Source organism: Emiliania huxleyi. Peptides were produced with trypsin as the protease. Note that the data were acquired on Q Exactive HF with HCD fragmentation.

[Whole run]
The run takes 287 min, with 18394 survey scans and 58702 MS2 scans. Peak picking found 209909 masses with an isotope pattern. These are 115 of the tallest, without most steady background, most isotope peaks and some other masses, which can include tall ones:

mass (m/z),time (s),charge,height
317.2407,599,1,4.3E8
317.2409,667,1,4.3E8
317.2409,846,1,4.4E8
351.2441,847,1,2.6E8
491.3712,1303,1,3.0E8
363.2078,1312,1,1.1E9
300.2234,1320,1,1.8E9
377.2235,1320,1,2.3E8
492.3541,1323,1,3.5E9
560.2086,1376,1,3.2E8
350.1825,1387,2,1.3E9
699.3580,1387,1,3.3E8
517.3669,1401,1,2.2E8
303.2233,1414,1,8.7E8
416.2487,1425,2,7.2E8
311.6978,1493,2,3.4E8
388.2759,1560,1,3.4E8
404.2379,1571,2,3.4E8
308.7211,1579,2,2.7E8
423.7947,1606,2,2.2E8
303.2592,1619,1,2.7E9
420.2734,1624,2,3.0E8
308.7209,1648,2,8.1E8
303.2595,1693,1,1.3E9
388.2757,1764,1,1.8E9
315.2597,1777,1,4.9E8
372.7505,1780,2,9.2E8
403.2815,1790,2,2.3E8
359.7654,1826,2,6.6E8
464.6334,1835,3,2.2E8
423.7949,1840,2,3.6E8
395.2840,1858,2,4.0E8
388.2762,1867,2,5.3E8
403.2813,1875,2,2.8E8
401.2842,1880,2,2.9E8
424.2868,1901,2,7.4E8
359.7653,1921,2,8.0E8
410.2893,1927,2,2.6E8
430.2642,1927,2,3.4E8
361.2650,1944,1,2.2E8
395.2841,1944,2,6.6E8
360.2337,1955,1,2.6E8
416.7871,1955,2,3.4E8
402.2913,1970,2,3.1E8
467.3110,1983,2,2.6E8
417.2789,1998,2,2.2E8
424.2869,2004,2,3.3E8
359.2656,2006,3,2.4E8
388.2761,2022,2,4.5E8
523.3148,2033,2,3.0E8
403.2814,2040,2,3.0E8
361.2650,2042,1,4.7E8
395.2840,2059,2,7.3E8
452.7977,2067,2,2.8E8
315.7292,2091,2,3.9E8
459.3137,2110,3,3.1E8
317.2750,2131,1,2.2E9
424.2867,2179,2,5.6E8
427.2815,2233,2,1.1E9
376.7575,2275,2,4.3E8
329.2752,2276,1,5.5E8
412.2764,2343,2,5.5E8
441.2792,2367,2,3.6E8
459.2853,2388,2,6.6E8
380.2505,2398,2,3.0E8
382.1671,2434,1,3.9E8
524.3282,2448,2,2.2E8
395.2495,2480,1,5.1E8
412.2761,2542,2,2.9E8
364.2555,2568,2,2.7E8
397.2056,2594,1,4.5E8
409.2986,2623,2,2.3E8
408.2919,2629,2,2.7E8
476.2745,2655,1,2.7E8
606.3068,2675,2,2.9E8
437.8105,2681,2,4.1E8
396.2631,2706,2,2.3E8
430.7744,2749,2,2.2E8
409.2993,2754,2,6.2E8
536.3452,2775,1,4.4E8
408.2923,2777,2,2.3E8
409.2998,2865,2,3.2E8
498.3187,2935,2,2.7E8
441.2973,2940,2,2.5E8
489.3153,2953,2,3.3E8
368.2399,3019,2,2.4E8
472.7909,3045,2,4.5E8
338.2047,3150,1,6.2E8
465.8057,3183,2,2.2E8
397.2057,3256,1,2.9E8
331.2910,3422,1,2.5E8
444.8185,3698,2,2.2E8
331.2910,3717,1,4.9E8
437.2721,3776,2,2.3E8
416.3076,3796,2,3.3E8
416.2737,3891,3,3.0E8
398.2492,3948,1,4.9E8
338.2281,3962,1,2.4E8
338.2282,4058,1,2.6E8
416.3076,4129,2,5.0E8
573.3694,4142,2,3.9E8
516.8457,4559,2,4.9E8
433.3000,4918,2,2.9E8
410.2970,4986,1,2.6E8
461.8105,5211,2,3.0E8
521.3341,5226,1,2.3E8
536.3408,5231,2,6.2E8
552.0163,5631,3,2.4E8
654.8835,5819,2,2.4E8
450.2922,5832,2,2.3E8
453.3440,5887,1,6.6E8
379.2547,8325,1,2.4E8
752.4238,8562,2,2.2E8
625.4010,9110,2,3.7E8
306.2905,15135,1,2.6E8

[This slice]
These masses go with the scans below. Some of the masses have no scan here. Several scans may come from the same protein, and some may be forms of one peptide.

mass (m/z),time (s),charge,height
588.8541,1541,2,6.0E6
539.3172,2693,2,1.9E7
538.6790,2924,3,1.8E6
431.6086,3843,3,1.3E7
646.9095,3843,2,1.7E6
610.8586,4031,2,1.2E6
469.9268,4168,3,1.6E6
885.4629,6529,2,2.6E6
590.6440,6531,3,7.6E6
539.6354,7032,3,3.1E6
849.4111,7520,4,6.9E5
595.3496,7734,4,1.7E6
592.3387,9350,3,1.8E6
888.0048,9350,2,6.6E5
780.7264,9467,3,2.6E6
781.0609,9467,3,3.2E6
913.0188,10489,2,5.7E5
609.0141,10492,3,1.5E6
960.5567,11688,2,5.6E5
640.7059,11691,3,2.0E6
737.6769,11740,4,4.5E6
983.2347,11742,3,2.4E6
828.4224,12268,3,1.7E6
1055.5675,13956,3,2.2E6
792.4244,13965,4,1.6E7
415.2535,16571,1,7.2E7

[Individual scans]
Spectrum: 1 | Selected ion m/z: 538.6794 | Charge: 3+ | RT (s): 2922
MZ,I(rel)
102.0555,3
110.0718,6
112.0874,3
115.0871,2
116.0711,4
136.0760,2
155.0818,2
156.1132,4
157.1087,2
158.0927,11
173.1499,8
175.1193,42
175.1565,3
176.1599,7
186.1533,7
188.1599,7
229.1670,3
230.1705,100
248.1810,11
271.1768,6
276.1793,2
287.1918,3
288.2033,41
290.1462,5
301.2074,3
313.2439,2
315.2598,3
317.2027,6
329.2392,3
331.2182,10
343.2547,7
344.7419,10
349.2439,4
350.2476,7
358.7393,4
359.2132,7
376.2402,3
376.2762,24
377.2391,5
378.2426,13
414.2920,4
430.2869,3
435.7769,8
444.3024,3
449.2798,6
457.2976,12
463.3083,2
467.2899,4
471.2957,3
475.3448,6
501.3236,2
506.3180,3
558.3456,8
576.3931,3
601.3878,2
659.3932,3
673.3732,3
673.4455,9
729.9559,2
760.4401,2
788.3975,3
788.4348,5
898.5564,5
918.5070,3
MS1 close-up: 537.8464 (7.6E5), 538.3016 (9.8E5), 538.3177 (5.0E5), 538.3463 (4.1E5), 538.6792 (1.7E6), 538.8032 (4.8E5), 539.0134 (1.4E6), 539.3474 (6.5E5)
Putative peptide: (tmt)-EK(tmt)PGAPTVK(tmt) (0.99)
Source protein: Gfo/Idh/MocA-like oxidoreductase N-terminal domain-containing protein (EHUX00137_LOCUS18979, A0A6V2RGI0)
Peaks accounted for:
376.2762 y1
475.3448 y2
576.3931 y3
673.4455 y4
898.5564 y7
359.2132 b1
358.7393 b2++
435.7769 b4++
471.2957 b5++
331.2182 a1
102.0555 imm E
230.1705 whole tag

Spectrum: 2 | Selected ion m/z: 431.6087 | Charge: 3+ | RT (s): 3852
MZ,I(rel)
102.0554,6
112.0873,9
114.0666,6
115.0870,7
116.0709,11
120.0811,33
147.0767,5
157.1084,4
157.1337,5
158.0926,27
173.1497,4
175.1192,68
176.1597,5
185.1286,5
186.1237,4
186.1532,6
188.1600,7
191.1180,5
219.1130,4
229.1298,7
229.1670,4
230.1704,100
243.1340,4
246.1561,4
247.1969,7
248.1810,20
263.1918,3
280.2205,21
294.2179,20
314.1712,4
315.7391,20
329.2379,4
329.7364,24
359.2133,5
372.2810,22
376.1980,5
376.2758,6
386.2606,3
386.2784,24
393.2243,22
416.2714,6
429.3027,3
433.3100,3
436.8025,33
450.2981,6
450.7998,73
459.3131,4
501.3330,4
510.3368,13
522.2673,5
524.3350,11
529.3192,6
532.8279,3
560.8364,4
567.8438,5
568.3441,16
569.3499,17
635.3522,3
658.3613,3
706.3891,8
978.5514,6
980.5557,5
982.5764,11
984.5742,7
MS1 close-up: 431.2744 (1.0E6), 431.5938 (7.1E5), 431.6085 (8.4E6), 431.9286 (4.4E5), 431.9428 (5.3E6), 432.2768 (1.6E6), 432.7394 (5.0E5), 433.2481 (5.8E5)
Putative peptide: (tmt)-K(tmt)ALEFAR (0.99)
Source protein: Gfo/Idh/MocA-like oxidoreductase N-terminal domain-containing protein (EHUX00137_LOCUS18979, A0A6V2RGI0)
Peaks accounted for:
175.1192 y1
246.1561 y2
393.2243 y3
522.2673 y4
635.3522 y5
706.3891 y6
294.2179 b1++
329.7364 b2++
386.2784 b3++
450.7998 b4++
524.3350 b5++
157.1084 y1-H2O
158.0926 y1-NH3
229.1298 y2-NH3
376.1980 y3-NH3
157.1337 AL-CO internal
185.1286 AL internal
191.1180 FA-CO internal
219.1130 FA internal
243.1340 LE internal
314.1712 ALE internal
102.0554 imm E
112.0873 imm R-NH3
120.0811 imm F
230.1704 whole tag

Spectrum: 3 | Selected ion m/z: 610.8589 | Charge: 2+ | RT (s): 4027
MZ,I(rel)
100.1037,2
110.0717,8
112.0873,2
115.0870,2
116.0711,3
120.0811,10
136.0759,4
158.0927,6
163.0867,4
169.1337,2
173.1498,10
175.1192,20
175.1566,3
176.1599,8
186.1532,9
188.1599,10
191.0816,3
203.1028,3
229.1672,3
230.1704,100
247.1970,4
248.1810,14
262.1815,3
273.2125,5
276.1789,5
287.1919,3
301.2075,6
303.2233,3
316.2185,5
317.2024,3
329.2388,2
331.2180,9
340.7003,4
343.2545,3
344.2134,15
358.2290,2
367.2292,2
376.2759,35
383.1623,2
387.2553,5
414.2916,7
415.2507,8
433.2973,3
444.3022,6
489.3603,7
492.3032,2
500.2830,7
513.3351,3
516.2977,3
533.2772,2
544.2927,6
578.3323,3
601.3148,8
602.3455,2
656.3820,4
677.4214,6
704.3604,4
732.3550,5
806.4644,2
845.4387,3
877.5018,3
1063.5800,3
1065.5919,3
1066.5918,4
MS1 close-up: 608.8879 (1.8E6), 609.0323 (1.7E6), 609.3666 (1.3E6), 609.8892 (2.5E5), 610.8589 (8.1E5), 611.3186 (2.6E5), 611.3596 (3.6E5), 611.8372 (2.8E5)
Putative peptide: (tmt)-NAEGMLK(tmt) (0.99)
Source protein: Gfo/Idh/MocA-like oxidoreductase N-terminal domain-containing protein (EHUX00137_LOCUS18979, A0A6V2RGI0)
Peaks accounted for:
376.2759 y1
489.3603 y2
677.4214 y4
806.4644 y5
877.5018 y6
344.2134 b1
415.2507 b2
544.2927 b3
601.3148 b4
732.3550 b5
845.4387 b6
316.2185 a1
387.2553 a2
516.2977 a3
704.3604 a5
602.3455 precursor-NH3++
230.1704 whole tag

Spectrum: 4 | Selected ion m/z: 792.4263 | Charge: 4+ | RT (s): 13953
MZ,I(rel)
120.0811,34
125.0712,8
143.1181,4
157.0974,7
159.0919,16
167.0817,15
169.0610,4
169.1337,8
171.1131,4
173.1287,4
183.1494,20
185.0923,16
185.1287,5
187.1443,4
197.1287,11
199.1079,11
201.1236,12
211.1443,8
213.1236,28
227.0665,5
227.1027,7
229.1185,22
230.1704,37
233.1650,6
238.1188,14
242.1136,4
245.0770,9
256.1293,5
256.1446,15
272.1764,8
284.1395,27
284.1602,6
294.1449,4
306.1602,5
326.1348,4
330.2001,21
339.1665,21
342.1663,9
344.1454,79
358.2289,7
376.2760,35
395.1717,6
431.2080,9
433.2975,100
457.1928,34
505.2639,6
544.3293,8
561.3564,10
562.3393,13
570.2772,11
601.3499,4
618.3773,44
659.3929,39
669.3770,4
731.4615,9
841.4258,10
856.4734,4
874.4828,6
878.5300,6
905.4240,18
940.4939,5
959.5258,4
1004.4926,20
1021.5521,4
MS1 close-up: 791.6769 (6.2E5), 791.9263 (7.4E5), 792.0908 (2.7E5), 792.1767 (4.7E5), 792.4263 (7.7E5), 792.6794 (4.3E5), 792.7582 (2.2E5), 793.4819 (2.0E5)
Putative peptide: (tmt)-QM(ox)LDGDVPSATLTTVVEPWFLGQGK(tmt) isolated at M+3 (0.90)
Source protein: Gfo/Idh/MocA-like oxidoreductase N-terminal domain-containing protein (EHUX00137_LOCUS18979, A0A6V2RGI0)
Peaks accounted for:
376.2760 y1
433.2975 y2
561.3564 y3
618.3773 y4
731.4615 y5
878.5300 y6
358.2289 b1
505.2639 b2
905.4240 b6
1004.4926 b7
544.3293 y3-NH3
601.3499 y4-NH3
669.3770 b4-CH4SO
841.4258 b6-CH4SO
940.4939 b7-CH4SO
238.1188 PSA-H2O internal
256.1293 PSA internal
284.1602 VPS internal
431.2080 PWF internal
120.0811 imm F
159.0919 imm W
230.1704 whole tag

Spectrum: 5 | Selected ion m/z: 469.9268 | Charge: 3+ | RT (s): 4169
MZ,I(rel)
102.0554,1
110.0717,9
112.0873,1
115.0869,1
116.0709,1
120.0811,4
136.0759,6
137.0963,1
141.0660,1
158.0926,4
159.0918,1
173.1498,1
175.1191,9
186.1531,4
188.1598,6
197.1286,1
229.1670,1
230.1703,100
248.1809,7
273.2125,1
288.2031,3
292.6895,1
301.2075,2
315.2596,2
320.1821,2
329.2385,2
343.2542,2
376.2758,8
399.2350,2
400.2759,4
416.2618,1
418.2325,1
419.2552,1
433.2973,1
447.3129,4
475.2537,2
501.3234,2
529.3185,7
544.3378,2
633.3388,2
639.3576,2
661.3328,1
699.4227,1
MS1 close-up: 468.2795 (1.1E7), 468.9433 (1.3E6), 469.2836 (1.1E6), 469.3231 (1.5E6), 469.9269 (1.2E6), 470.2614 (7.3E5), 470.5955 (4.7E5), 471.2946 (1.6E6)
Putative peptide: (tmt)-GMGWYHAK(tmt) (0.99)
Source protein: Gfo/Idh/MocA-like oxidoreductase N-terminal domain-containing protein (EHUX00137_LOCUS18979, A0A6V2RGI0)
Peaks accounted for:
376.2758 y1
447.3129 y2
292.6895 y3++
418.2325 b2
475.2537 b3
661.3328 b4
633.3388 a4
110.0717 imm H
136.0759 imm Y
159.0918 imm W
230.1703 whole tag

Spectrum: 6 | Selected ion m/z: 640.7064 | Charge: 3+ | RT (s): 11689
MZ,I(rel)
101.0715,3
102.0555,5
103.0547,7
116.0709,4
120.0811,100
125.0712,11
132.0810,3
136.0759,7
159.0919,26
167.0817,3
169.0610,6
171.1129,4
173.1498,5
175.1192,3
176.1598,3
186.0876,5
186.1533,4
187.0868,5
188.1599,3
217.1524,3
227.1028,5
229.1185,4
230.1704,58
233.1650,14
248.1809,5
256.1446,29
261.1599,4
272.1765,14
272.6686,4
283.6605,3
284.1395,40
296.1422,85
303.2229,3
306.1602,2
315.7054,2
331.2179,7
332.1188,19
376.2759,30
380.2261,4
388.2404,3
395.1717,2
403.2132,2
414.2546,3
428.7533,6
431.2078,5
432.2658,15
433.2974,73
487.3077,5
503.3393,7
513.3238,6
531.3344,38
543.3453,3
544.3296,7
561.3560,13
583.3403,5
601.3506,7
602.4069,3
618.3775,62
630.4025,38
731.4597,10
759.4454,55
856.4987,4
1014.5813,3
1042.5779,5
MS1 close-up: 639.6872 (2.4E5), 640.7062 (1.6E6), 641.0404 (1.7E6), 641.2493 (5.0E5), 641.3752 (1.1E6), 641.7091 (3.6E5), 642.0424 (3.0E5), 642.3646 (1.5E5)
Putative peptide: (tmt)-TTVVEPWFLGQGK(tmt) (0.99)
Source protein: Gfo/Idh/MocA-like oxidoreductase N-terminal domain-containing protein (EHUX00137_LOCUS18979, A0A6V2RGI0)
Peaks accounted for:
376.2759 y1
433.2974 y2
217.1524 y2++
561.3560 y3
618.3775 y4
731.4597 y5
331.2179 b1
432.2658 b2
531.3344 b3
630.4025 b4
759.4454 b5
856.4987 b6
1042.5779 b7
543.3453 y3-H2O
544.3296 y3-NH3
272.6686 y3-NH3++
601.3506 y4-NH3
414.2546 b2-H2O
513.3238 b3-H2O
303.2229 a1
503.3393 a3
602.4069 a4
1014.5813 a7
171.1129 LG internal
186.0876 GQ internal
227.1028 EP internal
229.1185 VE internal
233.1650 FL-CO internal
256.1446 PW-CO internal
261.1599 FL internal
284.1395 PW internal
431.2078 PWF internal
101.0715 imm Q
102.0555 imm E
120.0811 imm F
159.0919 imm W
230.1704 whole tag

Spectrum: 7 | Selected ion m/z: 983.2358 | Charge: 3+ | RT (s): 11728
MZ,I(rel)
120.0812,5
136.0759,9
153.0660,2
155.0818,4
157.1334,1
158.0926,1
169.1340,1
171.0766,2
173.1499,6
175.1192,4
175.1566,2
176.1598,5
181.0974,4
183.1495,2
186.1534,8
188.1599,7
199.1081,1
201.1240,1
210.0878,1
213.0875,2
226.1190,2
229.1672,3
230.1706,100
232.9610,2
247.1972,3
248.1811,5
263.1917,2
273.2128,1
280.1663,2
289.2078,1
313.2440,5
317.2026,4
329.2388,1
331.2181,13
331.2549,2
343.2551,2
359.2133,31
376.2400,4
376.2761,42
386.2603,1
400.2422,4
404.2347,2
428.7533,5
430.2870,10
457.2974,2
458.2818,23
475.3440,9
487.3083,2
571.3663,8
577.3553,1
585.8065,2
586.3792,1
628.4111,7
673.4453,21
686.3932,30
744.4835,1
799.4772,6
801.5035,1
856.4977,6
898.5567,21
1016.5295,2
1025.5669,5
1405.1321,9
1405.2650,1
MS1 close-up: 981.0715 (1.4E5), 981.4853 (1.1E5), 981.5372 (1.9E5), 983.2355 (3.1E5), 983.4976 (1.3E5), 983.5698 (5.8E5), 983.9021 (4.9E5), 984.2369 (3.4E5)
Compared with scan 1, the neutral mass is about 1333.67 Da heavier. Shared peaks include that scan's b1, y1, y2, y4 and y7. Moved by the same mass, divided by the ion's charge: that scan's b2++ to 1025.5669 (b14++ here).
Putative peptide: (tmt)-EVIDLGC(cam)TAVYLEK(tmt)PGAPTVK(tmt) (0.99)
Source protein: Gfo/Idh/MocA-like oxidoreductase N-terminal domain-containing protein (EHUX00137_LOCUS18979, A0A6V2RGI0)
Peaks accounted for:
376.2761 y1
475.3440 y2
673.4453 y4
744.4835 y5
801.5035 y6
898.5567 y7
628.4111 y8++
359.2133 b1
458.2818 b2
571.3663 b3
686.3932 b4
799.4772 b5
856.4977 b6
1016.5295 b7
1025.5669 b14++
331.2181 a1
430.2870 a2
155.0818 PG internal
181.0974 PT-H2O internal
199.1081 PT internal
201.1240 TV internal
226.1190 PGA internal
487.3083 EK(tmt) internal
136.0759 imm Y
230.1706 whole tag

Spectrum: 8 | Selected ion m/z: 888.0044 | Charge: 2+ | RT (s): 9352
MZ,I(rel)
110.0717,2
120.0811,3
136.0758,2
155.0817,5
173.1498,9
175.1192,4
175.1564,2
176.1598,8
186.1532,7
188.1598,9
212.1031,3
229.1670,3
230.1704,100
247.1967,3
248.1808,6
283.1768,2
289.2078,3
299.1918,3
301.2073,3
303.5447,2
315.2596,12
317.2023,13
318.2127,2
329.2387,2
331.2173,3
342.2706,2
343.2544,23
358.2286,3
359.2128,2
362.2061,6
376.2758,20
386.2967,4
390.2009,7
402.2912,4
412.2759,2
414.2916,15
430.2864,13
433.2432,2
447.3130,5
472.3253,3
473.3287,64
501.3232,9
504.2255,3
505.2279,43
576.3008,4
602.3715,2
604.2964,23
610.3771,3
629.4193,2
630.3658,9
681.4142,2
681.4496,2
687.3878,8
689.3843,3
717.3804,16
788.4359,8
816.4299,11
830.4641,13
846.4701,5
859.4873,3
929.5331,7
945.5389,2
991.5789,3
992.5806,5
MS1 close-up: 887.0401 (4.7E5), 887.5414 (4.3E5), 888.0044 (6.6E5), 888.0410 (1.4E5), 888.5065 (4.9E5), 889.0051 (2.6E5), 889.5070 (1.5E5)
Putative peptide: (tmt)-C(cam)DVILVGC(cam)GVPK(tmt) (0.99)
Source protein: Gfo/Idh/MocA-like oxidoreductase N-terminal domain-containing protein (EHUX00137_LOCUS18979, A0A6V2RGI0)
Peaks accounted for:
376.2758 y1
473.3287 y2
629.4193 y4
846.4701 y6
945.5389 y7
390.2009 b1
505.2279 b2
604.2964 b3
717.3804 b4
830.4641 b5
929.5331 b6
362.2061 a1
576.3008 a3
689.3843 a4
230.1704 whole tag

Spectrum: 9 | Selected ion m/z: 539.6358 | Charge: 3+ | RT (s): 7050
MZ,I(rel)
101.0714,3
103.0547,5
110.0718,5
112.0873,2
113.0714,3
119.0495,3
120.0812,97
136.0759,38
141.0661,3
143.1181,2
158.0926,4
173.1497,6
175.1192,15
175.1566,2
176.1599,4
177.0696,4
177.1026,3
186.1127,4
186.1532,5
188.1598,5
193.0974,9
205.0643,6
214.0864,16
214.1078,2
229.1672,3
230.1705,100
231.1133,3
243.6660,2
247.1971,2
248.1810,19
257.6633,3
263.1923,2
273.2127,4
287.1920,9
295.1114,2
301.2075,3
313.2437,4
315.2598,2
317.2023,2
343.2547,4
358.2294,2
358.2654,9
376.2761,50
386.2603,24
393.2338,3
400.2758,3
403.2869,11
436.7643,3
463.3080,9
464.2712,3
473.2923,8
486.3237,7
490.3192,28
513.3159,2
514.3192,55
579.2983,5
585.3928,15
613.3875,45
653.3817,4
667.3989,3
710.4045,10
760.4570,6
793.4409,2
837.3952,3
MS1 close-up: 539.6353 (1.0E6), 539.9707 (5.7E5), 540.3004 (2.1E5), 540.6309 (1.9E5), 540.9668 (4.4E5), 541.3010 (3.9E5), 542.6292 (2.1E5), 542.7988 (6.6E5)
Putative peptide: (tmt)-GVQVFM(ox)GYNK(tmt) (0.99)
Source protein: Gfo/Idh/MocA-like oxidoreductase N-terminal domain-containing protein (EHUX00137_LOCUS18979, A0A6V2RGI0)
Peaks accounted for:
376.2761 y1
490.3192 y2
653.3817 y3
710.4045 y4
287.1920 b1
386.2603 b2
514.3192 b3
613.3875 b4
760.4570 b5
473.2923 y2-NH3
793.4409 y5-CH4SO
358.2654 a2
486.3237 a3
585.3928 a4
177.0696 M(ox)G-CO internal
205.0643 M(ox)G internal
295.1114 FM(ox) internal
101.0714 imm Q
120.0812 imm F
136.0759 imm Y
230.1705 whole tag

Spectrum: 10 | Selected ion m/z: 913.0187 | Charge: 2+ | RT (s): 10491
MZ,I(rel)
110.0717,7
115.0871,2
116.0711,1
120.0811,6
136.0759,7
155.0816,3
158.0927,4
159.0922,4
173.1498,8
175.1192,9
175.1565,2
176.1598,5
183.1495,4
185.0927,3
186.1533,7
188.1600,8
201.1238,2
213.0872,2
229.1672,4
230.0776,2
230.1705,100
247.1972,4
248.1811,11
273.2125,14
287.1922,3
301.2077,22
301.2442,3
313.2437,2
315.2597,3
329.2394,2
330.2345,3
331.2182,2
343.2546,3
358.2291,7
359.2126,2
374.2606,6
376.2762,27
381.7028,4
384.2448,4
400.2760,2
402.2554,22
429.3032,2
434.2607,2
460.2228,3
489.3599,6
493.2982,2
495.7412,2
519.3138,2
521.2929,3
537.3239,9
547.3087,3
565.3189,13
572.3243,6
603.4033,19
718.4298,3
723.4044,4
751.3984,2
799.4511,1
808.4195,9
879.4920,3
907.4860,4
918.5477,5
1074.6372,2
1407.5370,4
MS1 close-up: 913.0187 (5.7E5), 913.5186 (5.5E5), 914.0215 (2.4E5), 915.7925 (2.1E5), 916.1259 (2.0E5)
Putative peptide: (tmt)-ATYWGVTVDNIK(tmt) (0.99)
Source protein: Gfo/Idh/MocA-like oxidoreductase N-terminal domain-containing protein (EHUX00137_LOCUS18979, A0A6V2RGI0)
Peaks accounted for:
376.2762 y1
489.3599 y2
603.4033 y3
718.4298 y4
918.5477 y6
1074.6372 y8
301.2077 b1
402.2554 b2
565.3189 b3
751.3984 b4
808.4195 b5
907.4860 b6
384.2448 b2-H2O
547.3087 b3-H2O
273.2125 a1
374.2606 a2
537.3239 a3
723.4044 a4
879.4920 a6
201.1238 VT internal
230.0776 DN internal
136.0759 imm Y
159.0922 imm W
230.1705 whole tag

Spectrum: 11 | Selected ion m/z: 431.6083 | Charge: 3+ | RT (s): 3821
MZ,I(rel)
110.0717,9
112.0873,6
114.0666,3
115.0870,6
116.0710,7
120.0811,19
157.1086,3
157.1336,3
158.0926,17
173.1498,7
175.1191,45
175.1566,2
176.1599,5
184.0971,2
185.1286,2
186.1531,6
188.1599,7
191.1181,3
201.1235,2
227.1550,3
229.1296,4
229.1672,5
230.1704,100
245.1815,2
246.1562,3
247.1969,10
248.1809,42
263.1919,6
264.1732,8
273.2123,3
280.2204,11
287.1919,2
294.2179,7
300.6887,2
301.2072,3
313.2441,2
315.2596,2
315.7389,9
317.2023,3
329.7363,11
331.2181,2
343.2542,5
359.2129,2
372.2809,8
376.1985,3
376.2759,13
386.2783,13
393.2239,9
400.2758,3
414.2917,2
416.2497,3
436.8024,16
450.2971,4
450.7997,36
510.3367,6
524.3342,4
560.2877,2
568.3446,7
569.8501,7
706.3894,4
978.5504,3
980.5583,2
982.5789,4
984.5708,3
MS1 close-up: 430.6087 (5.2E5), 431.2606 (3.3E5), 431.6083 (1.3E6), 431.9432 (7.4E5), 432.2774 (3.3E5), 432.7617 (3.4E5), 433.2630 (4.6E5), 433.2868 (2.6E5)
The same precursor as scan 2. The peaks in common include that scan's b2++, b3++, b4++, b5++, y1, y2, y3 and y6.
Putative peptide: (tmt)-K(tmt)ALEFAR (0.99)
Source protein: Gfo/Idh/MocA-like oxidoreductase N-terminal domain-containing protein (EHUX00137_LOCUS18979, A0A6V2RGI0)
Peaks accounted for:
175.1191 y1
246.1562 y2
393.2239 y3
706.3894 y6
294.2179 b1++
329.7363 b2++
386.2783 b3++
450.7997 b4++
524.3342 b5++
157.1086 y1-H2O
158.0926 y1-NH3
229.1296 y2-NH3
376.1985 y3-NH3
112.0873 imm R-NH3
120.0811 imm F
230.1704 whole tag

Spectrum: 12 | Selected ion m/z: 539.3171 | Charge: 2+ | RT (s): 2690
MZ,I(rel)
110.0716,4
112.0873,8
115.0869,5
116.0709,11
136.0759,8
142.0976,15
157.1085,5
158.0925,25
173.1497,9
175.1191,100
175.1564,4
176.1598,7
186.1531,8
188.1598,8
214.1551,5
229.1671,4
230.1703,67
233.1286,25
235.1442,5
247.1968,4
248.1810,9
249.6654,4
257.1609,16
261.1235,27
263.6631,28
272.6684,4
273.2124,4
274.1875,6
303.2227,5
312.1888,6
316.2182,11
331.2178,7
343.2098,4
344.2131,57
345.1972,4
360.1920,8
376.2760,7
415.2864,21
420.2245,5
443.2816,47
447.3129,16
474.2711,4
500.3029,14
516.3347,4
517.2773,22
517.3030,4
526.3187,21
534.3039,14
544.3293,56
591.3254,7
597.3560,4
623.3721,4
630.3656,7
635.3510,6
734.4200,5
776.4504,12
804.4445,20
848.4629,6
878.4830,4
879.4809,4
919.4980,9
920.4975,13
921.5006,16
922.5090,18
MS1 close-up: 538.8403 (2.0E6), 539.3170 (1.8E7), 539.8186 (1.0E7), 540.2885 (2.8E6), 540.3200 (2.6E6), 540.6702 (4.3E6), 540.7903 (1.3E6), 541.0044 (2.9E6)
Putative peptide: (tmt)-NVTPYVR (0.98)
Source protein: Gfo/Idh/MocA-like oxidoreductase N-terminal domain-containing protein (EHUX00137_LOCUS18979, A0A6V2RGI0)
Peaks accounted for:
175.1191 y1
274.1875 y2
534.3039 y4
635.3510 y5
734.4200 y6
344.2131 b1
443.2816 b2
544.3293 b3
804.4445 b5
157.1085 y1-H2O
158.0925 y1-NH3
257.1609 y2-NH3
420.2245 y3-NH3
517.2773 y4-NH3
526.3187 b3-H2O
623.3721 b4-H2O
316.2182 a1
415.2864 a2
516.3347 a3
776.4504 a5
233.1286 PY-CO internal
261.1235 PY internal
360.1920 PYV internal
112.0873 imm R-NH3
136.0759 imm Y
230.1703 whole tag

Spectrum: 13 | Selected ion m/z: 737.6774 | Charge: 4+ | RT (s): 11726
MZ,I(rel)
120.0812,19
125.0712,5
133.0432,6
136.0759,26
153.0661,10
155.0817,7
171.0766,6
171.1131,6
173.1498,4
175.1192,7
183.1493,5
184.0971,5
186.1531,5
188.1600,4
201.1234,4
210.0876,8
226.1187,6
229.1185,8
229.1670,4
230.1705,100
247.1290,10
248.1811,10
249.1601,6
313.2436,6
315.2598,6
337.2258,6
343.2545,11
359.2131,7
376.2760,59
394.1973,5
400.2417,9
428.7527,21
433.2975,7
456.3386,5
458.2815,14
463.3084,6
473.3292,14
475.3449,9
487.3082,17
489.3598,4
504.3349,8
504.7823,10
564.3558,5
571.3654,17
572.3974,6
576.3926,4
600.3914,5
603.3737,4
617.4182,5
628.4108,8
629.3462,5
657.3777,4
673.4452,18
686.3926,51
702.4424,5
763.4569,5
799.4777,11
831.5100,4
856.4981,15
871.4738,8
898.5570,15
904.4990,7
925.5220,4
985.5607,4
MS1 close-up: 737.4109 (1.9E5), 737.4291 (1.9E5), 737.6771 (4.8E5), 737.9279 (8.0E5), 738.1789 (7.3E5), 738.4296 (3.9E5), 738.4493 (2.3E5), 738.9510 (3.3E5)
The same neutral mass as scan 7, in a different charge state and at about the same time. Recurring here: that scan's b4, b5, b6, y1, y2, y4, y7 and y8++.
Putative peptide: (tmt)-EVIDLGC(cam)TAVYLEK(tmt)PGAPTVK(tmt) (0.99)
Source protein: Gfo/Idh/MocA-like oxidoreductase N-terminal domain-containing protein (EHUX00137_LOCUS18979, A0A6V2RGI0)
Peaks accounted for:
376.2760 y1
475.3449 y2
576.3926 y3
673.4452 y4
337.2258 y4++
898.5570 y7
628.4108 y8++
359.2131 b1
458.2815 b2
571.3654 b3
686.3926 b4
799.4777 b5
856.4981 b6
226.1187 PGA internal
600.3914 LEK(tmt) internal
763.4569 YLEK(tmt) internal
133.0432 imm C(cam)
136.0759 imm Y
230.1705 whole tag

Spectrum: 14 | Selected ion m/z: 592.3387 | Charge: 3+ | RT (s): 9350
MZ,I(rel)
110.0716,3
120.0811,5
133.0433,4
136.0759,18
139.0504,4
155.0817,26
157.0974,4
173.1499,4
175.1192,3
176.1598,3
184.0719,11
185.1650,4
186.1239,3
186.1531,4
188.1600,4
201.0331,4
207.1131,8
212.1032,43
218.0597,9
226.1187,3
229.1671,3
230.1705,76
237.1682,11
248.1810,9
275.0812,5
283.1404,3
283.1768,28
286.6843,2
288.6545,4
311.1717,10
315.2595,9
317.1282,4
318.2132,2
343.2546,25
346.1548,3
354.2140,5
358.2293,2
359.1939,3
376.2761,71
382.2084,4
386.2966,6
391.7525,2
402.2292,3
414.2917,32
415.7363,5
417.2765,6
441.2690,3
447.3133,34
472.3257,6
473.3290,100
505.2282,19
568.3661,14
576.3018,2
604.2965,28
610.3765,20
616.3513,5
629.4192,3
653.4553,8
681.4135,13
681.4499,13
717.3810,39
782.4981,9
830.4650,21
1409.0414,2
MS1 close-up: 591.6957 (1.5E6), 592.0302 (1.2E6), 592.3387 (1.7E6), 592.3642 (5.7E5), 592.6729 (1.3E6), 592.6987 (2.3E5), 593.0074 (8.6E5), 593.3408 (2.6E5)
Same neutral mass as scan 8, at another charge and at about the same time. The peaks in common include scan 8's b2, b3, b4, b5, y1, y2 and y4.
Putative peptide: (tmt)-C(cam)DVILVGC(cam)GVPK(tmt) (0.99)
Source protein: Gfo/Idh/MocA-like oxidoreductase N-terminal domain-containing protein (EHUX00137_LOCUS18979, A0A6V2RGI0)
Peaks accounted for:
376.2761 y1
473.3290 y2
237.1682 y2++
629.4192 y4
505.2282 b2
604.2965 b3
717.3810 b4
830.4650 b5
576.3018 a3
275.0812 GC(cam)G internal
317.1282 VGC(cam) internal
441.2690 DVIL internal
133.0433 imm C(cam)
230.1705 whole tag

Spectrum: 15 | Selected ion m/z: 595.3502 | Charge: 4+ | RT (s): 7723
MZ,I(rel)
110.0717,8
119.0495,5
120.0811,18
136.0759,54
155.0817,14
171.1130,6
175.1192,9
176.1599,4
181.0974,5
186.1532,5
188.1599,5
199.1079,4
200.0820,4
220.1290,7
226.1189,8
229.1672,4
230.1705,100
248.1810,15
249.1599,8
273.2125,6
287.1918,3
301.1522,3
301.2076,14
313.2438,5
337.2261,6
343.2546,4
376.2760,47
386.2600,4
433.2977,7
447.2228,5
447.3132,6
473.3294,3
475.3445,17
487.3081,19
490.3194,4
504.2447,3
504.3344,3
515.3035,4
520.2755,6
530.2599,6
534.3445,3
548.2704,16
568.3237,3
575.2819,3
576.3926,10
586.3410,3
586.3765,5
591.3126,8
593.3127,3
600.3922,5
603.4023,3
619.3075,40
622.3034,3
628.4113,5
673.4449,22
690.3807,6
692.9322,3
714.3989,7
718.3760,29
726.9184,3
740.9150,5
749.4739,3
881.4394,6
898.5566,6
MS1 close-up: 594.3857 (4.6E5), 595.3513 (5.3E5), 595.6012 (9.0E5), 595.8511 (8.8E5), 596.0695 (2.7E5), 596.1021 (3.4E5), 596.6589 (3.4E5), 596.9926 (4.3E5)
Compared with scan 13, this peptide measures about 569.31 Da lighter. Shared peaks include scan 13's y1, y2, y3, y4, y4++, y7 and y8++. Shifted by that mass: that scan's b6 to 287.1918 (b1 here).
Putative peptide: (tmt)-GC(cam)TAVYLEK(tmt)PGAPTVK(tmt) (0.99)
Source protein: Gfo/Idh/MocA-like oxidoreductase N-terminal domain-containing protein (EHUX00137_LOCUS18979, A0A6V2RGI0)
Peaks accounted for:
376.2760 y1
475.3445 y2
576.3926 y3
673.4449 y4
337.2261 y4++
898.5566 y7
628.4113 y8++
692.9322 y9++
749.4739 y10++
287.1918 b1
447.2228 b2
548.2704 b3
619.3075 b4
718.3760 b5
881.4394 b6
740.9150 b9++
530.2599 b3-H2O
520.2755 a3
591.3126 a4
690.3807 a5
155.0817 PG internal
171.1130 AV internal
181.0974 PT-H2O internal
199.1079 PT internal
226.1189 PGA internal
487.3081 EK(tmt) internal
600.3922 LEK(tmt) internal
136.0759 imm Y
230.1705 whole tag

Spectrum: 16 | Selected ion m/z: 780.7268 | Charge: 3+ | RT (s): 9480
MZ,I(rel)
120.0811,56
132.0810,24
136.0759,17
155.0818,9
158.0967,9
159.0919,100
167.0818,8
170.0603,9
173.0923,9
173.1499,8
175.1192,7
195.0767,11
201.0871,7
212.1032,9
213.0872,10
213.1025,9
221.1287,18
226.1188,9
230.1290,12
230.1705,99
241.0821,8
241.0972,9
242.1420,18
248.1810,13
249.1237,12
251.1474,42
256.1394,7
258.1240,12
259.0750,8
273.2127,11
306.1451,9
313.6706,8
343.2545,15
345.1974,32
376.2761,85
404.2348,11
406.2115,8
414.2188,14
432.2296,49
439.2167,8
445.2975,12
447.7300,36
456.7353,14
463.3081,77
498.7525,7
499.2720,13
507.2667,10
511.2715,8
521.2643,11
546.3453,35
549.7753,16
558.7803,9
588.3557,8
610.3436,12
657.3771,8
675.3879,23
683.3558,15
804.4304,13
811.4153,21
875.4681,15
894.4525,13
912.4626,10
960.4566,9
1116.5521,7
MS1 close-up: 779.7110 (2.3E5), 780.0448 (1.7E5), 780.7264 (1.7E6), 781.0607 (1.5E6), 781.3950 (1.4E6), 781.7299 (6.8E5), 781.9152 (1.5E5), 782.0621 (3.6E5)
Putative peptide: (tmt)-DSPPGQTFGVWAEEM(ox)SK(tmt) (0.99)
Source protein: Gfo/Idh/MocA-like oxidoreductase N-terminal domain-containing protein (EHUX00137_LOCUS18979, A0A6V2RGI0)
Peaks accounted for:
376.2761 y1
463.3081 y2
610.3436 y3
345.1974 b1
432.2296 b2
683.3558 b5
811.4153 b6
912.4626 b7
1116.5521 b9
445.2975 y2-H2O
546.3453 y3-CH4SO
675.3879 y4-CH4SO
804.4304 y5-CH4SO
875.4681 y6-CH4SO
414.2188 b2-H2O
511.2715 b3-H2O
894.4525 b7-H2O
404.2348 a2
155.0818 PG internal
173.0923 AE-CO internal
201.0871 AE internal
221.1287 TF-CO internal
230.1290 WA-CO internal
249.1237 TF internal
258.1240 WA internal
306.1451 TFG internal
120.0811 imm F
159.0919 imm W
230.1705 whole tag

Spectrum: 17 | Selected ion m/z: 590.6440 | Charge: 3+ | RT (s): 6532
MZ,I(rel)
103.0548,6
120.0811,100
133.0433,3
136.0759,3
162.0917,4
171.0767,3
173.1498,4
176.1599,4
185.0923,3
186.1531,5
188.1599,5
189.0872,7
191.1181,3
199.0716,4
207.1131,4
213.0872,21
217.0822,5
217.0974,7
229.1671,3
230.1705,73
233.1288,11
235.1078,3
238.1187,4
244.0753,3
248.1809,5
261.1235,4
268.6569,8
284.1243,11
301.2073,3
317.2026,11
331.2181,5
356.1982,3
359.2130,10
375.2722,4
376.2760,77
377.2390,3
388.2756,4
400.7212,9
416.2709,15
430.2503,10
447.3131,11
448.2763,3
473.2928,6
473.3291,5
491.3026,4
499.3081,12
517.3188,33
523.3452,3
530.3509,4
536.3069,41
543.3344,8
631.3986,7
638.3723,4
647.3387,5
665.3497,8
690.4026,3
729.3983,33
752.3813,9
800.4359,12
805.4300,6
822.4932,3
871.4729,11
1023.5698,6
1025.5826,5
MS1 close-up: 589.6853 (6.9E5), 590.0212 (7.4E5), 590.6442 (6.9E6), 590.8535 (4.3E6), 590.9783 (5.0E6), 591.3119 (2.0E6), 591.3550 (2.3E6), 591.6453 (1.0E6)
Putative peptide: (tmt)-SVTPDAAFSEC(cam)K(tmt) (0.99)
Source protein: Gfo/Idh/MocA-like oxidoreductase N-terminal domain-containing protein (EHUX00137_LOCUS18979, A0A6V2RGI0)
Peaks accounted for:
376.2760 y1
536.3069 y2
268.6569 y2++
665.3497 y3
752.3813 y4
317.2026 b1
416.2709 b2
517.3188 b3
729.3983 b5
800.4359 b6
871.4729 b7
647.3387 y3-H2O
499.3081 b3-H2O
388.2756 a2
185.0923 PD-CO internal
189.0872 SE-CO internal
199.0716 SE-H2O internal
207.1131 FS-CO internal
213.0872 PD internal
217.0822 SE internal
217.0974 FS-H2O internal
235.1078 FS internal
284.1243 PDA internal
120.0811 imm F
133.0433 imm C(cam)
230.1705 whole tag

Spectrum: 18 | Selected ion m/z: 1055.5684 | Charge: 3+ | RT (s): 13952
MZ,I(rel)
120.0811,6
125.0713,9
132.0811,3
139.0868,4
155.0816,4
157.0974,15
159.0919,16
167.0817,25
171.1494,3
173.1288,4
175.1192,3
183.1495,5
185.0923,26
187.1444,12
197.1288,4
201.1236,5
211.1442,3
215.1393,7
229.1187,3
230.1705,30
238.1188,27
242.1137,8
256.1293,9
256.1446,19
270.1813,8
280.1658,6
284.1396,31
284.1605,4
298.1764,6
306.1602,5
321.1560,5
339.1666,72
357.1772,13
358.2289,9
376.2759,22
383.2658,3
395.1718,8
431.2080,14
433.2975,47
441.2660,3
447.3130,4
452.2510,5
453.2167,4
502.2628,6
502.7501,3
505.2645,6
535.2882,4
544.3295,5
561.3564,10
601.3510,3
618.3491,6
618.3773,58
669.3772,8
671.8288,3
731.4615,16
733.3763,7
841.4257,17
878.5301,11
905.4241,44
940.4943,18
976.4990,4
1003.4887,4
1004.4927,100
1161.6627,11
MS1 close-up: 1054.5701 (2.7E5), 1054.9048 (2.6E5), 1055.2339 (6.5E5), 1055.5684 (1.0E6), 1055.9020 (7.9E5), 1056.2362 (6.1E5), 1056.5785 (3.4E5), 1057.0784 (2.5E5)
Putative peptide: (tmt)-QM(ox)LDGDVPSATLTTVVEPWFLGQGK(tmt) isolated at M+1 (0.99)
Source protein: Gfo/Idh/MocA-like oxidoreductase N-terminal domain-containing protein (EHUX00137_LOCUS18979, A0A6V2RGI0)
Peaks accounted for:
376.2759 y1
433.2975 y2
561.3564 y3
618.3773 y4
731.4615 y5
878.5301 y6
1161.6627 y8
358.2289 b1
505.2645 b2
618.3491 b3
733.3763 b4
905.4241 b6
1004.4927 b7
544.3295 y3-NH3
601.3510 y4-NH3
441.2660 b2-CH4SO
669.3772 b4-CH4SO
841.4257 b6-CH4SO
940.4943 b7-CH4SO
976.4990 a7
157.0974 PS-CO internal
167.0817 PS-H2O internal
173.1288 TV-CO internal
185.0923 PS internal
187.1444 TL-CO internal
197.1288 VP internal
201.1236 TV internal
215.1393 TL internal
229.1187 LD internal
238.1188 PSA-H2O internal
256.1293 PSA internal
256.1446 PW-CO internal
284.1396 PW internal
284.1605 VPS internal
357.1772 PSAT internal
431.2080 PWF internal
120.0811 imm F
159.0919 imm W
230.1705 whole tag

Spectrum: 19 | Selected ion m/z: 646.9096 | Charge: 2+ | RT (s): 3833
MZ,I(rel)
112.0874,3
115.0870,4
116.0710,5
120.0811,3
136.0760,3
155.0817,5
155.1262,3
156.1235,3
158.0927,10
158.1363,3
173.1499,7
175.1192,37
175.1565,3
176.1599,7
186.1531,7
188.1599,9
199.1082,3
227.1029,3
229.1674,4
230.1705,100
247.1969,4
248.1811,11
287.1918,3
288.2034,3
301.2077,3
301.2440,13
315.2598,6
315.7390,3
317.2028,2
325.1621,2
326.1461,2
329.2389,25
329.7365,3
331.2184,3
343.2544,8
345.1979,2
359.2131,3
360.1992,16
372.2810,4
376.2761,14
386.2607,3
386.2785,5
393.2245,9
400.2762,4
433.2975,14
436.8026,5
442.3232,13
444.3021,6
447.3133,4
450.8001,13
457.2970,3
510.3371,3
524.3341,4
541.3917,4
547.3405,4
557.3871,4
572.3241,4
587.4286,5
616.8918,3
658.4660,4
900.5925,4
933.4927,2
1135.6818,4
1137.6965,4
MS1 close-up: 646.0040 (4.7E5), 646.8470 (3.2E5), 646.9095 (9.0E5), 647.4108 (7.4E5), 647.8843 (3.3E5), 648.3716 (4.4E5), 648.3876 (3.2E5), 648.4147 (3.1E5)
Same neutral mass as scan 2, at another charge and at about the same time. Shared peaks include scan 2's b4++, b5++, y1 and y3.
Putative peptide: (tmt)-K(tmt)ALEFAR (0.85); other (0.15)
Source protein: Gfo/Idh/MocA-like oxidoreductase N-terminal domain-containing protein (EHUX00137_LOCUS18979, A0A6V2RGI0)
Peaks accounted for:
175.1192 y1
393.2245 y3
587.4286 b1
658.4660 b2
900.5925 b4
450.8001 b4++
524.3341 b5++
158.0927 y1-NH3
112.0874 imm R-NH3
120.0811 imm F
230.1705 whole tag

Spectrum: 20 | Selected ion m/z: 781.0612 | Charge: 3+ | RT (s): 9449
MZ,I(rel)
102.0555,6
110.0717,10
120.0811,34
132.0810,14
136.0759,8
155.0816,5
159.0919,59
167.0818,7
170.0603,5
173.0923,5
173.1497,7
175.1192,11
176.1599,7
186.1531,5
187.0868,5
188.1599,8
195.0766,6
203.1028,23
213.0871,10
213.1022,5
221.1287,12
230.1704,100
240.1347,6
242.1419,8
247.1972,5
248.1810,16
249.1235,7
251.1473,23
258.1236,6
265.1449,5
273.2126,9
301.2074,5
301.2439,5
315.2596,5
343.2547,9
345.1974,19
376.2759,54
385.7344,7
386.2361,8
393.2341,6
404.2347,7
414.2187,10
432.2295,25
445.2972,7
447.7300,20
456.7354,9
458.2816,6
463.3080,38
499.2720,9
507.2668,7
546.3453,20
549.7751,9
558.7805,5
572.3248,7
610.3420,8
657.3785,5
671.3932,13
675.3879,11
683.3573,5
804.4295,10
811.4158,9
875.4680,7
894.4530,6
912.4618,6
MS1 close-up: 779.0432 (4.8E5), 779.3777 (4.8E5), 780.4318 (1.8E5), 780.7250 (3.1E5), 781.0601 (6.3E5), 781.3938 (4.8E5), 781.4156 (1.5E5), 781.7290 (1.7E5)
Putative peptide: (tmt)-DSPPGQTFGVWAEEM(ox)SK(tmt) isolated at M+1 (0.98)
Source protein: Gfo/Idh/MocA-like oxidoreductase N-terminal domain-containing protein (EHUX00137_LOCUS18979, A0A6V2RGI0)
Peaks accounted for:
376.2759 y1
463.3080 y2
610.3420 y3
345.1974 b1
432.2295 b2
683.3573 b5
811.4158 b6
912.4618 b7
445.2972 y2-H2O
546.3453 y3-CH4SO
675.3879 y4-CH4SO
804.4295 y5-CH4SO
875.4680 y6-CH4SO
414.2187 b2-H2O
894.4530 b7-H2O
404.2347 a2
102.0555 imm E
120.0811 imm F
159.0919 imm W
230.1704 whole tag

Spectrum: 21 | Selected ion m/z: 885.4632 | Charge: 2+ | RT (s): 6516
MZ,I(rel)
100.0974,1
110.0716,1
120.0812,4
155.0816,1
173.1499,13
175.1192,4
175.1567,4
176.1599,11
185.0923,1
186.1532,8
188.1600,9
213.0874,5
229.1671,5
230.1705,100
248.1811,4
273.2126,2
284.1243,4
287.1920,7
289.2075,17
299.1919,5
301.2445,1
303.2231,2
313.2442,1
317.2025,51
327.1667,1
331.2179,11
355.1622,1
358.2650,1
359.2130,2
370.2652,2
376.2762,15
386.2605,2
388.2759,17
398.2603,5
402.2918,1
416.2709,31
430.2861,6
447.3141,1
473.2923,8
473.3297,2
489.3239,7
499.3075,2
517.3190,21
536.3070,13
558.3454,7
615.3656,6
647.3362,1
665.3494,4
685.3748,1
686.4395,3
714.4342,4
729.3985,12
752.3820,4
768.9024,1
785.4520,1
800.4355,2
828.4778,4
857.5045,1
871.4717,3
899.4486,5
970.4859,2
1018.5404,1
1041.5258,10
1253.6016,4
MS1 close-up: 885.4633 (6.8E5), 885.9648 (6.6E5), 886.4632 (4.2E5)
Same neutral mass as scan 17, at another charge and at about the same time. Recurring here: scan 17's b3, b5, b6, b7, y1, y2, y3 and y4.
Putative peptide: (tmt)-SVTPDAAFSEC(cam)K(tmt) (0.99)
Source protein: Gfo/Idh/MocA-like oxidoreductase N-terminal domain-containing protein (EHUX00137_LOCUS18979, A0A6V2RGI0)
Peaks accounted for:
376.2762 y1
536.3070 y2
665.3494 y3
752.3820 y4
899.4486 y5
970.4859 y6
1041.5258 y7
1253.6016 y9
317.2025 b1
416.2709 b2
517.3190 b3
729.3985 b5
800.4355 b6
871.4717 b7
1018.5404 b8
358.2650 y1-H2O
647.3362 y3-H2O
398.2603 b2-H2O
499.3075 b3-H2O
289.2075 a1
388.2759 a2
489.3239 a3
185.0923 PD-CO internal
213.0874 PD internal
284.1243 PDA internal
355.1622 PDAA internal
120.0812 imm F
230.1705 whole tag

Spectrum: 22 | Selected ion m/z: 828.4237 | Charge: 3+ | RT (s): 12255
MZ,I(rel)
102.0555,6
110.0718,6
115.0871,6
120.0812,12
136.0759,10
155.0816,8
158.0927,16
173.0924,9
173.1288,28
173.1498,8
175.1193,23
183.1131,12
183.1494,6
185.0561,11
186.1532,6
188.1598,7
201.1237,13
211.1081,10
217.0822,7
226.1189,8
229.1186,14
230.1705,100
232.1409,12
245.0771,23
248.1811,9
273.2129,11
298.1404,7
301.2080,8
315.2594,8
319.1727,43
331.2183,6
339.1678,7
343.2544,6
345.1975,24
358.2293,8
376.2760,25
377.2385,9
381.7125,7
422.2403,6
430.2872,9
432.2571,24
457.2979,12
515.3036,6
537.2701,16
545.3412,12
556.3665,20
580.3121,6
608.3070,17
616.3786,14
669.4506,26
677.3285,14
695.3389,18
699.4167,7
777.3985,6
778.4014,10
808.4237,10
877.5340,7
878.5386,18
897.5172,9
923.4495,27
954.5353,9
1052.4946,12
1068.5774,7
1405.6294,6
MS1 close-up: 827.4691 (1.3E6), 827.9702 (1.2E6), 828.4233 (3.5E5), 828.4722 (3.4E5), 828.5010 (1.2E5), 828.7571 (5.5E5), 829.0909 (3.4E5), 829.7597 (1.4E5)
Putative peptide: (tmt)-FC(cam)ASLDEVSINGPTM(ox)ALISGR (0.99)
Source protein: Gfo/Idh/MocA-like oxidoreductase N-terminal domain-containing protein (EHUX00137_LOCUS18979, A0A6V2RGI0)
Peaks accounted for:
175.1193 y1
232.1409 y2
319.1727 y3
432.2571 y4
545.3412 y5
616.3786 y6
377.2385 b1
537.2701 b2
608.3070 b3
695.3389 b4
808.4237 b5
923.4495 b6
1052.4946 b7
158.0927 y1-NH3
699.4167 y7-CH4SO
897.5172 y9-CH4SO
954.5353 y10-CH4SO
1068.5774 y11-CH4SO
677.3285 b4-H2O
580.3121 a3
102.0555 imm E
120.0812 imm F
230.1705 whole tag

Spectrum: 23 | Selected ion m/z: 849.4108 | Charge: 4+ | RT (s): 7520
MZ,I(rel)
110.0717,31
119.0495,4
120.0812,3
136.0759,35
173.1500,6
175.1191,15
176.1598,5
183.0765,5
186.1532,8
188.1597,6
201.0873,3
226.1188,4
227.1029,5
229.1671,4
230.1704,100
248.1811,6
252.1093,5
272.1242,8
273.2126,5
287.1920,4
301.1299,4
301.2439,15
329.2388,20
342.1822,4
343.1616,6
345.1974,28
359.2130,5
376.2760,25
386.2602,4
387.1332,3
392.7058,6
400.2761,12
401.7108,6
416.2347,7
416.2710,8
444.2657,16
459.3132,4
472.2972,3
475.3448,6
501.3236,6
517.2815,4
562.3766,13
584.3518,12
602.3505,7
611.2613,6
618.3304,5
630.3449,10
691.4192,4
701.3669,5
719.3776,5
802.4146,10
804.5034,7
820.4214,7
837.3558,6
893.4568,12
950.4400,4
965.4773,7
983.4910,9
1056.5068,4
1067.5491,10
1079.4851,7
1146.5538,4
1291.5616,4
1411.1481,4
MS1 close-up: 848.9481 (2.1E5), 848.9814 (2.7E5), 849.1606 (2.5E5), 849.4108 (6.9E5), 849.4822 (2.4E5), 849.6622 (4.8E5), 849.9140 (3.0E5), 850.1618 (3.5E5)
Putative peptide: (tmt)-GETTTTYYHNNAYK(tmt)PDELPEC(cam)FER isolated at M+1 (0.95)
Source protein: Gfo/Idh/MocA-like oxidoreductase N-terminal domain-containing protein (EHUX00137_LOCUS18979, A0A6V2RGI0)
Peaks accounted for:
175.1191 y1
226.1188 y3++
611.2613 y4
837.3558 y6
950.4400 y7
1079.4851 y8
1291.5616 y10
287.1920 b1
416.2347 b2
517.2815 b3
618.3304 b4
719.3776 b5
820.4214 b6
983.4910 b7
1146.5538 b8
701.3669 b5-H2O
802.4146 b6-H2O
965.4773 b7-H2O
387.1332 PEC(cam) internal
110.0717 imm H
120.0812 imm F
136.0759 imm Y
230.1704 whole tag

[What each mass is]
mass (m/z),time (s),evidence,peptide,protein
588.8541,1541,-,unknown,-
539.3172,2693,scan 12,(tmt)-NVTPYVR,Gfo/Idh/MocA-like oxidoreductase N-terminal domain-containing protein (A0A6V2RGI0)
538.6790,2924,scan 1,(tmt)-EK(tmt)PGAPTVK(tmt),Gfo/Idh/MocA-like oxidoreductase N-terminal domain-containing protein (A0A6V2RGI0)
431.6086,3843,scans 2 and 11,(tmt)-K(tmt)ALEFAR,Gfo/Idh/MocA-like oxidoreductase N-terminal domain-containing protein (A0A6V2RGI0)
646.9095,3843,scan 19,(tmt)-K(tmt)ALEFAR,Gfo/Idh/MocA-like oxidoreductase N-terminal domain-containing protein (A0A6V2RGI0)
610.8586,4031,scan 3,(tmt)-NAEGMLK(tmt),Gfo/Idh/MocA-like oxidoreductase N-terminal domain-containing protein (A0A6V2RGI0)
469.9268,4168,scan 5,(tmt)-GMGWYHAK(tmt),Gfo/Idh/MocA-like oxidoreductase N-terminal domain-containing protein (A0A6V2RGI0)
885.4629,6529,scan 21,(tmt)-SVTPDAAFSEC(cam)K(tmt),Gfo/Idh/MocA-like oxidoreductase N-terminal domain-containing protein (A0A6V2RGI0)
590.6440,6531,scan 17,(tmt)-SVTPDAAFSEC(cam)K(tmt),Gfo/Idh/MocA-like oxidoreductase N-terminal domain-containing protein (A0A6V2RGI0)
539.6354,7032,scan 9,(tmt)-GVQVFM(ox)GYNK(tmt),Gfo/Idh/MocA-like oxidoreductase N-terminal domain-containing protein (A0A6V2RGI0)
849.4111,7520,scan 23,(tmt)-GETTTTYYHNNAYK(tmt)PDELPEC(cam)FER isolated at M+1,Gfo/Idh/MocA-like oxidoreductase N-terminal domain-containing protein (A0A6V2RGI0)
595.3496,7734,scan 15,(tmt)-GC(cam)TAVYLEK(tmt)PGAPTVK(tmt),Gfo/Idh/MocA-like oxidoreductase N-terminal domain-containing protein (A0A6V2RGI0)
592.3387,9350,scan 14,(tmt)-C(cam)DVILVGC(cam)GVPK(tmt),Gfo/Idh/MocA-like oxidoreductase N-terminal domain-containing protein (A0A6V2RGI0)
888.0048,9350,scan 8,(tmt)-C(cam)DVILVGC(cam)GVPK(tmt),Gfo/Idh/MocA-like oxidoreductase N-terminal domain-containing protein (A0A6V2RGI0)
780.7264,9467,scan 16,(tmt)-DSPPGQTFGVWAEEM(ox)SK(tmt),Gfo/Idh/MocA-like oxidoreductase N-terminal domain-containing protein (A0A6V2RGI0)
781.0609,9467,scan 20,(tmt)-DSPPGQTFGVWAEEM(ox)SK(tmt) isolated at M+1,Gfo/Idh/MocA-like oxidoreductase N-terminal domain-containing protein (A0A6V2RGI0)
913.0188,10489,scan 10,(tmt)-ATYWGVTVDNIK(tmt),Gfo/Idh/MocA-like oxidoreductase N-terminal domain-containing protein (A0A6V2RGI0)
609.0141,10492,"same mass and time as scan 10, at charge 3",(tmt)-ATYWGVTVDNIK(tmt),Gfo/Idh/MocA-like oxidoreductase N-terminal domain-containing protein (A0A6V2RGI0)
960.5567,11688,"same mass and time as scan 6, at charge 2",(tmt)-TTVVEPWFLGQGK(tmt),Gfo/Idh/MocA-like oxidoreductase N-terminal domain-containing protein (A0A6V2RGI0)
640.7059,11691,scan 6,(tmt)-TTVVEPWFLGQGK(tmt),Gfo/Idh/MocA-like oxidoreductase N-terminal domain-containing protein (A0A6V2RGI0)
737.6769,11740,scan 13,(tmt)-EVIDLGC(cam)TAVYLEK(tmt)PGAPTVK(tmt),Gfo/Idh/MocA-like oxidoreductase N-terminal domain-containing protein (A0A6V2RGI0)
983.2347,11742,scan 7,(tmt)-EVIDLGC(cam)TAVYLEK(tmt)PGAPTVK(tmt),Gfo/Idh/MocA-like oxidoreductase N-terminal domain-containing protein (A0A6V2RGI0)
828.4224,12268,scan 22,(tmt)-FC(cam)ASLDEVSINGPTM(ox)ALISGR,Gfo/Idh/MocA-like oxidoreductase N-terminal domain-containing protein (A0A6V2RGI0)
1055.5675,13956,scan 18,(tmt)-QM(ox)LDGDVPSATLTTVVEPWFLGQGK(tmt) isolated at M+1,Gfo/Idh/MocA-like oxidoreductase N-terminal domain-containing protein (A0A6V2RGI0)
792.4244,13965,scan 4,(tmt)-QM(ox)LDGDVPSATLTTVVEPWFLGQGK(tmt) isolated at M+3,Gfo/Idh/MocA-like oxidoreductase N-terminal domain-containing protein (A0A6V2RGI0)
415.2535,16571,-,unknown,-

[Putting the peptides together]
- Scans 1, 2, 3, 4, 5, 6, 7, 8, 9, 10, 11, 12, 13, 14, 15, 16, 17, 18, 19, 20, 21, 22 and 23: 16 peptides of Gfo/Idh/MocA-like oxidoreductase N-terminal domain-containing protein (EHUX00137_LOCUS18979, A0A6V2RGI0). These scans cover residues 54-65, 67-116, 122-142, 152-172, 185-208, 212-242 and 253-276 of its 413 residues.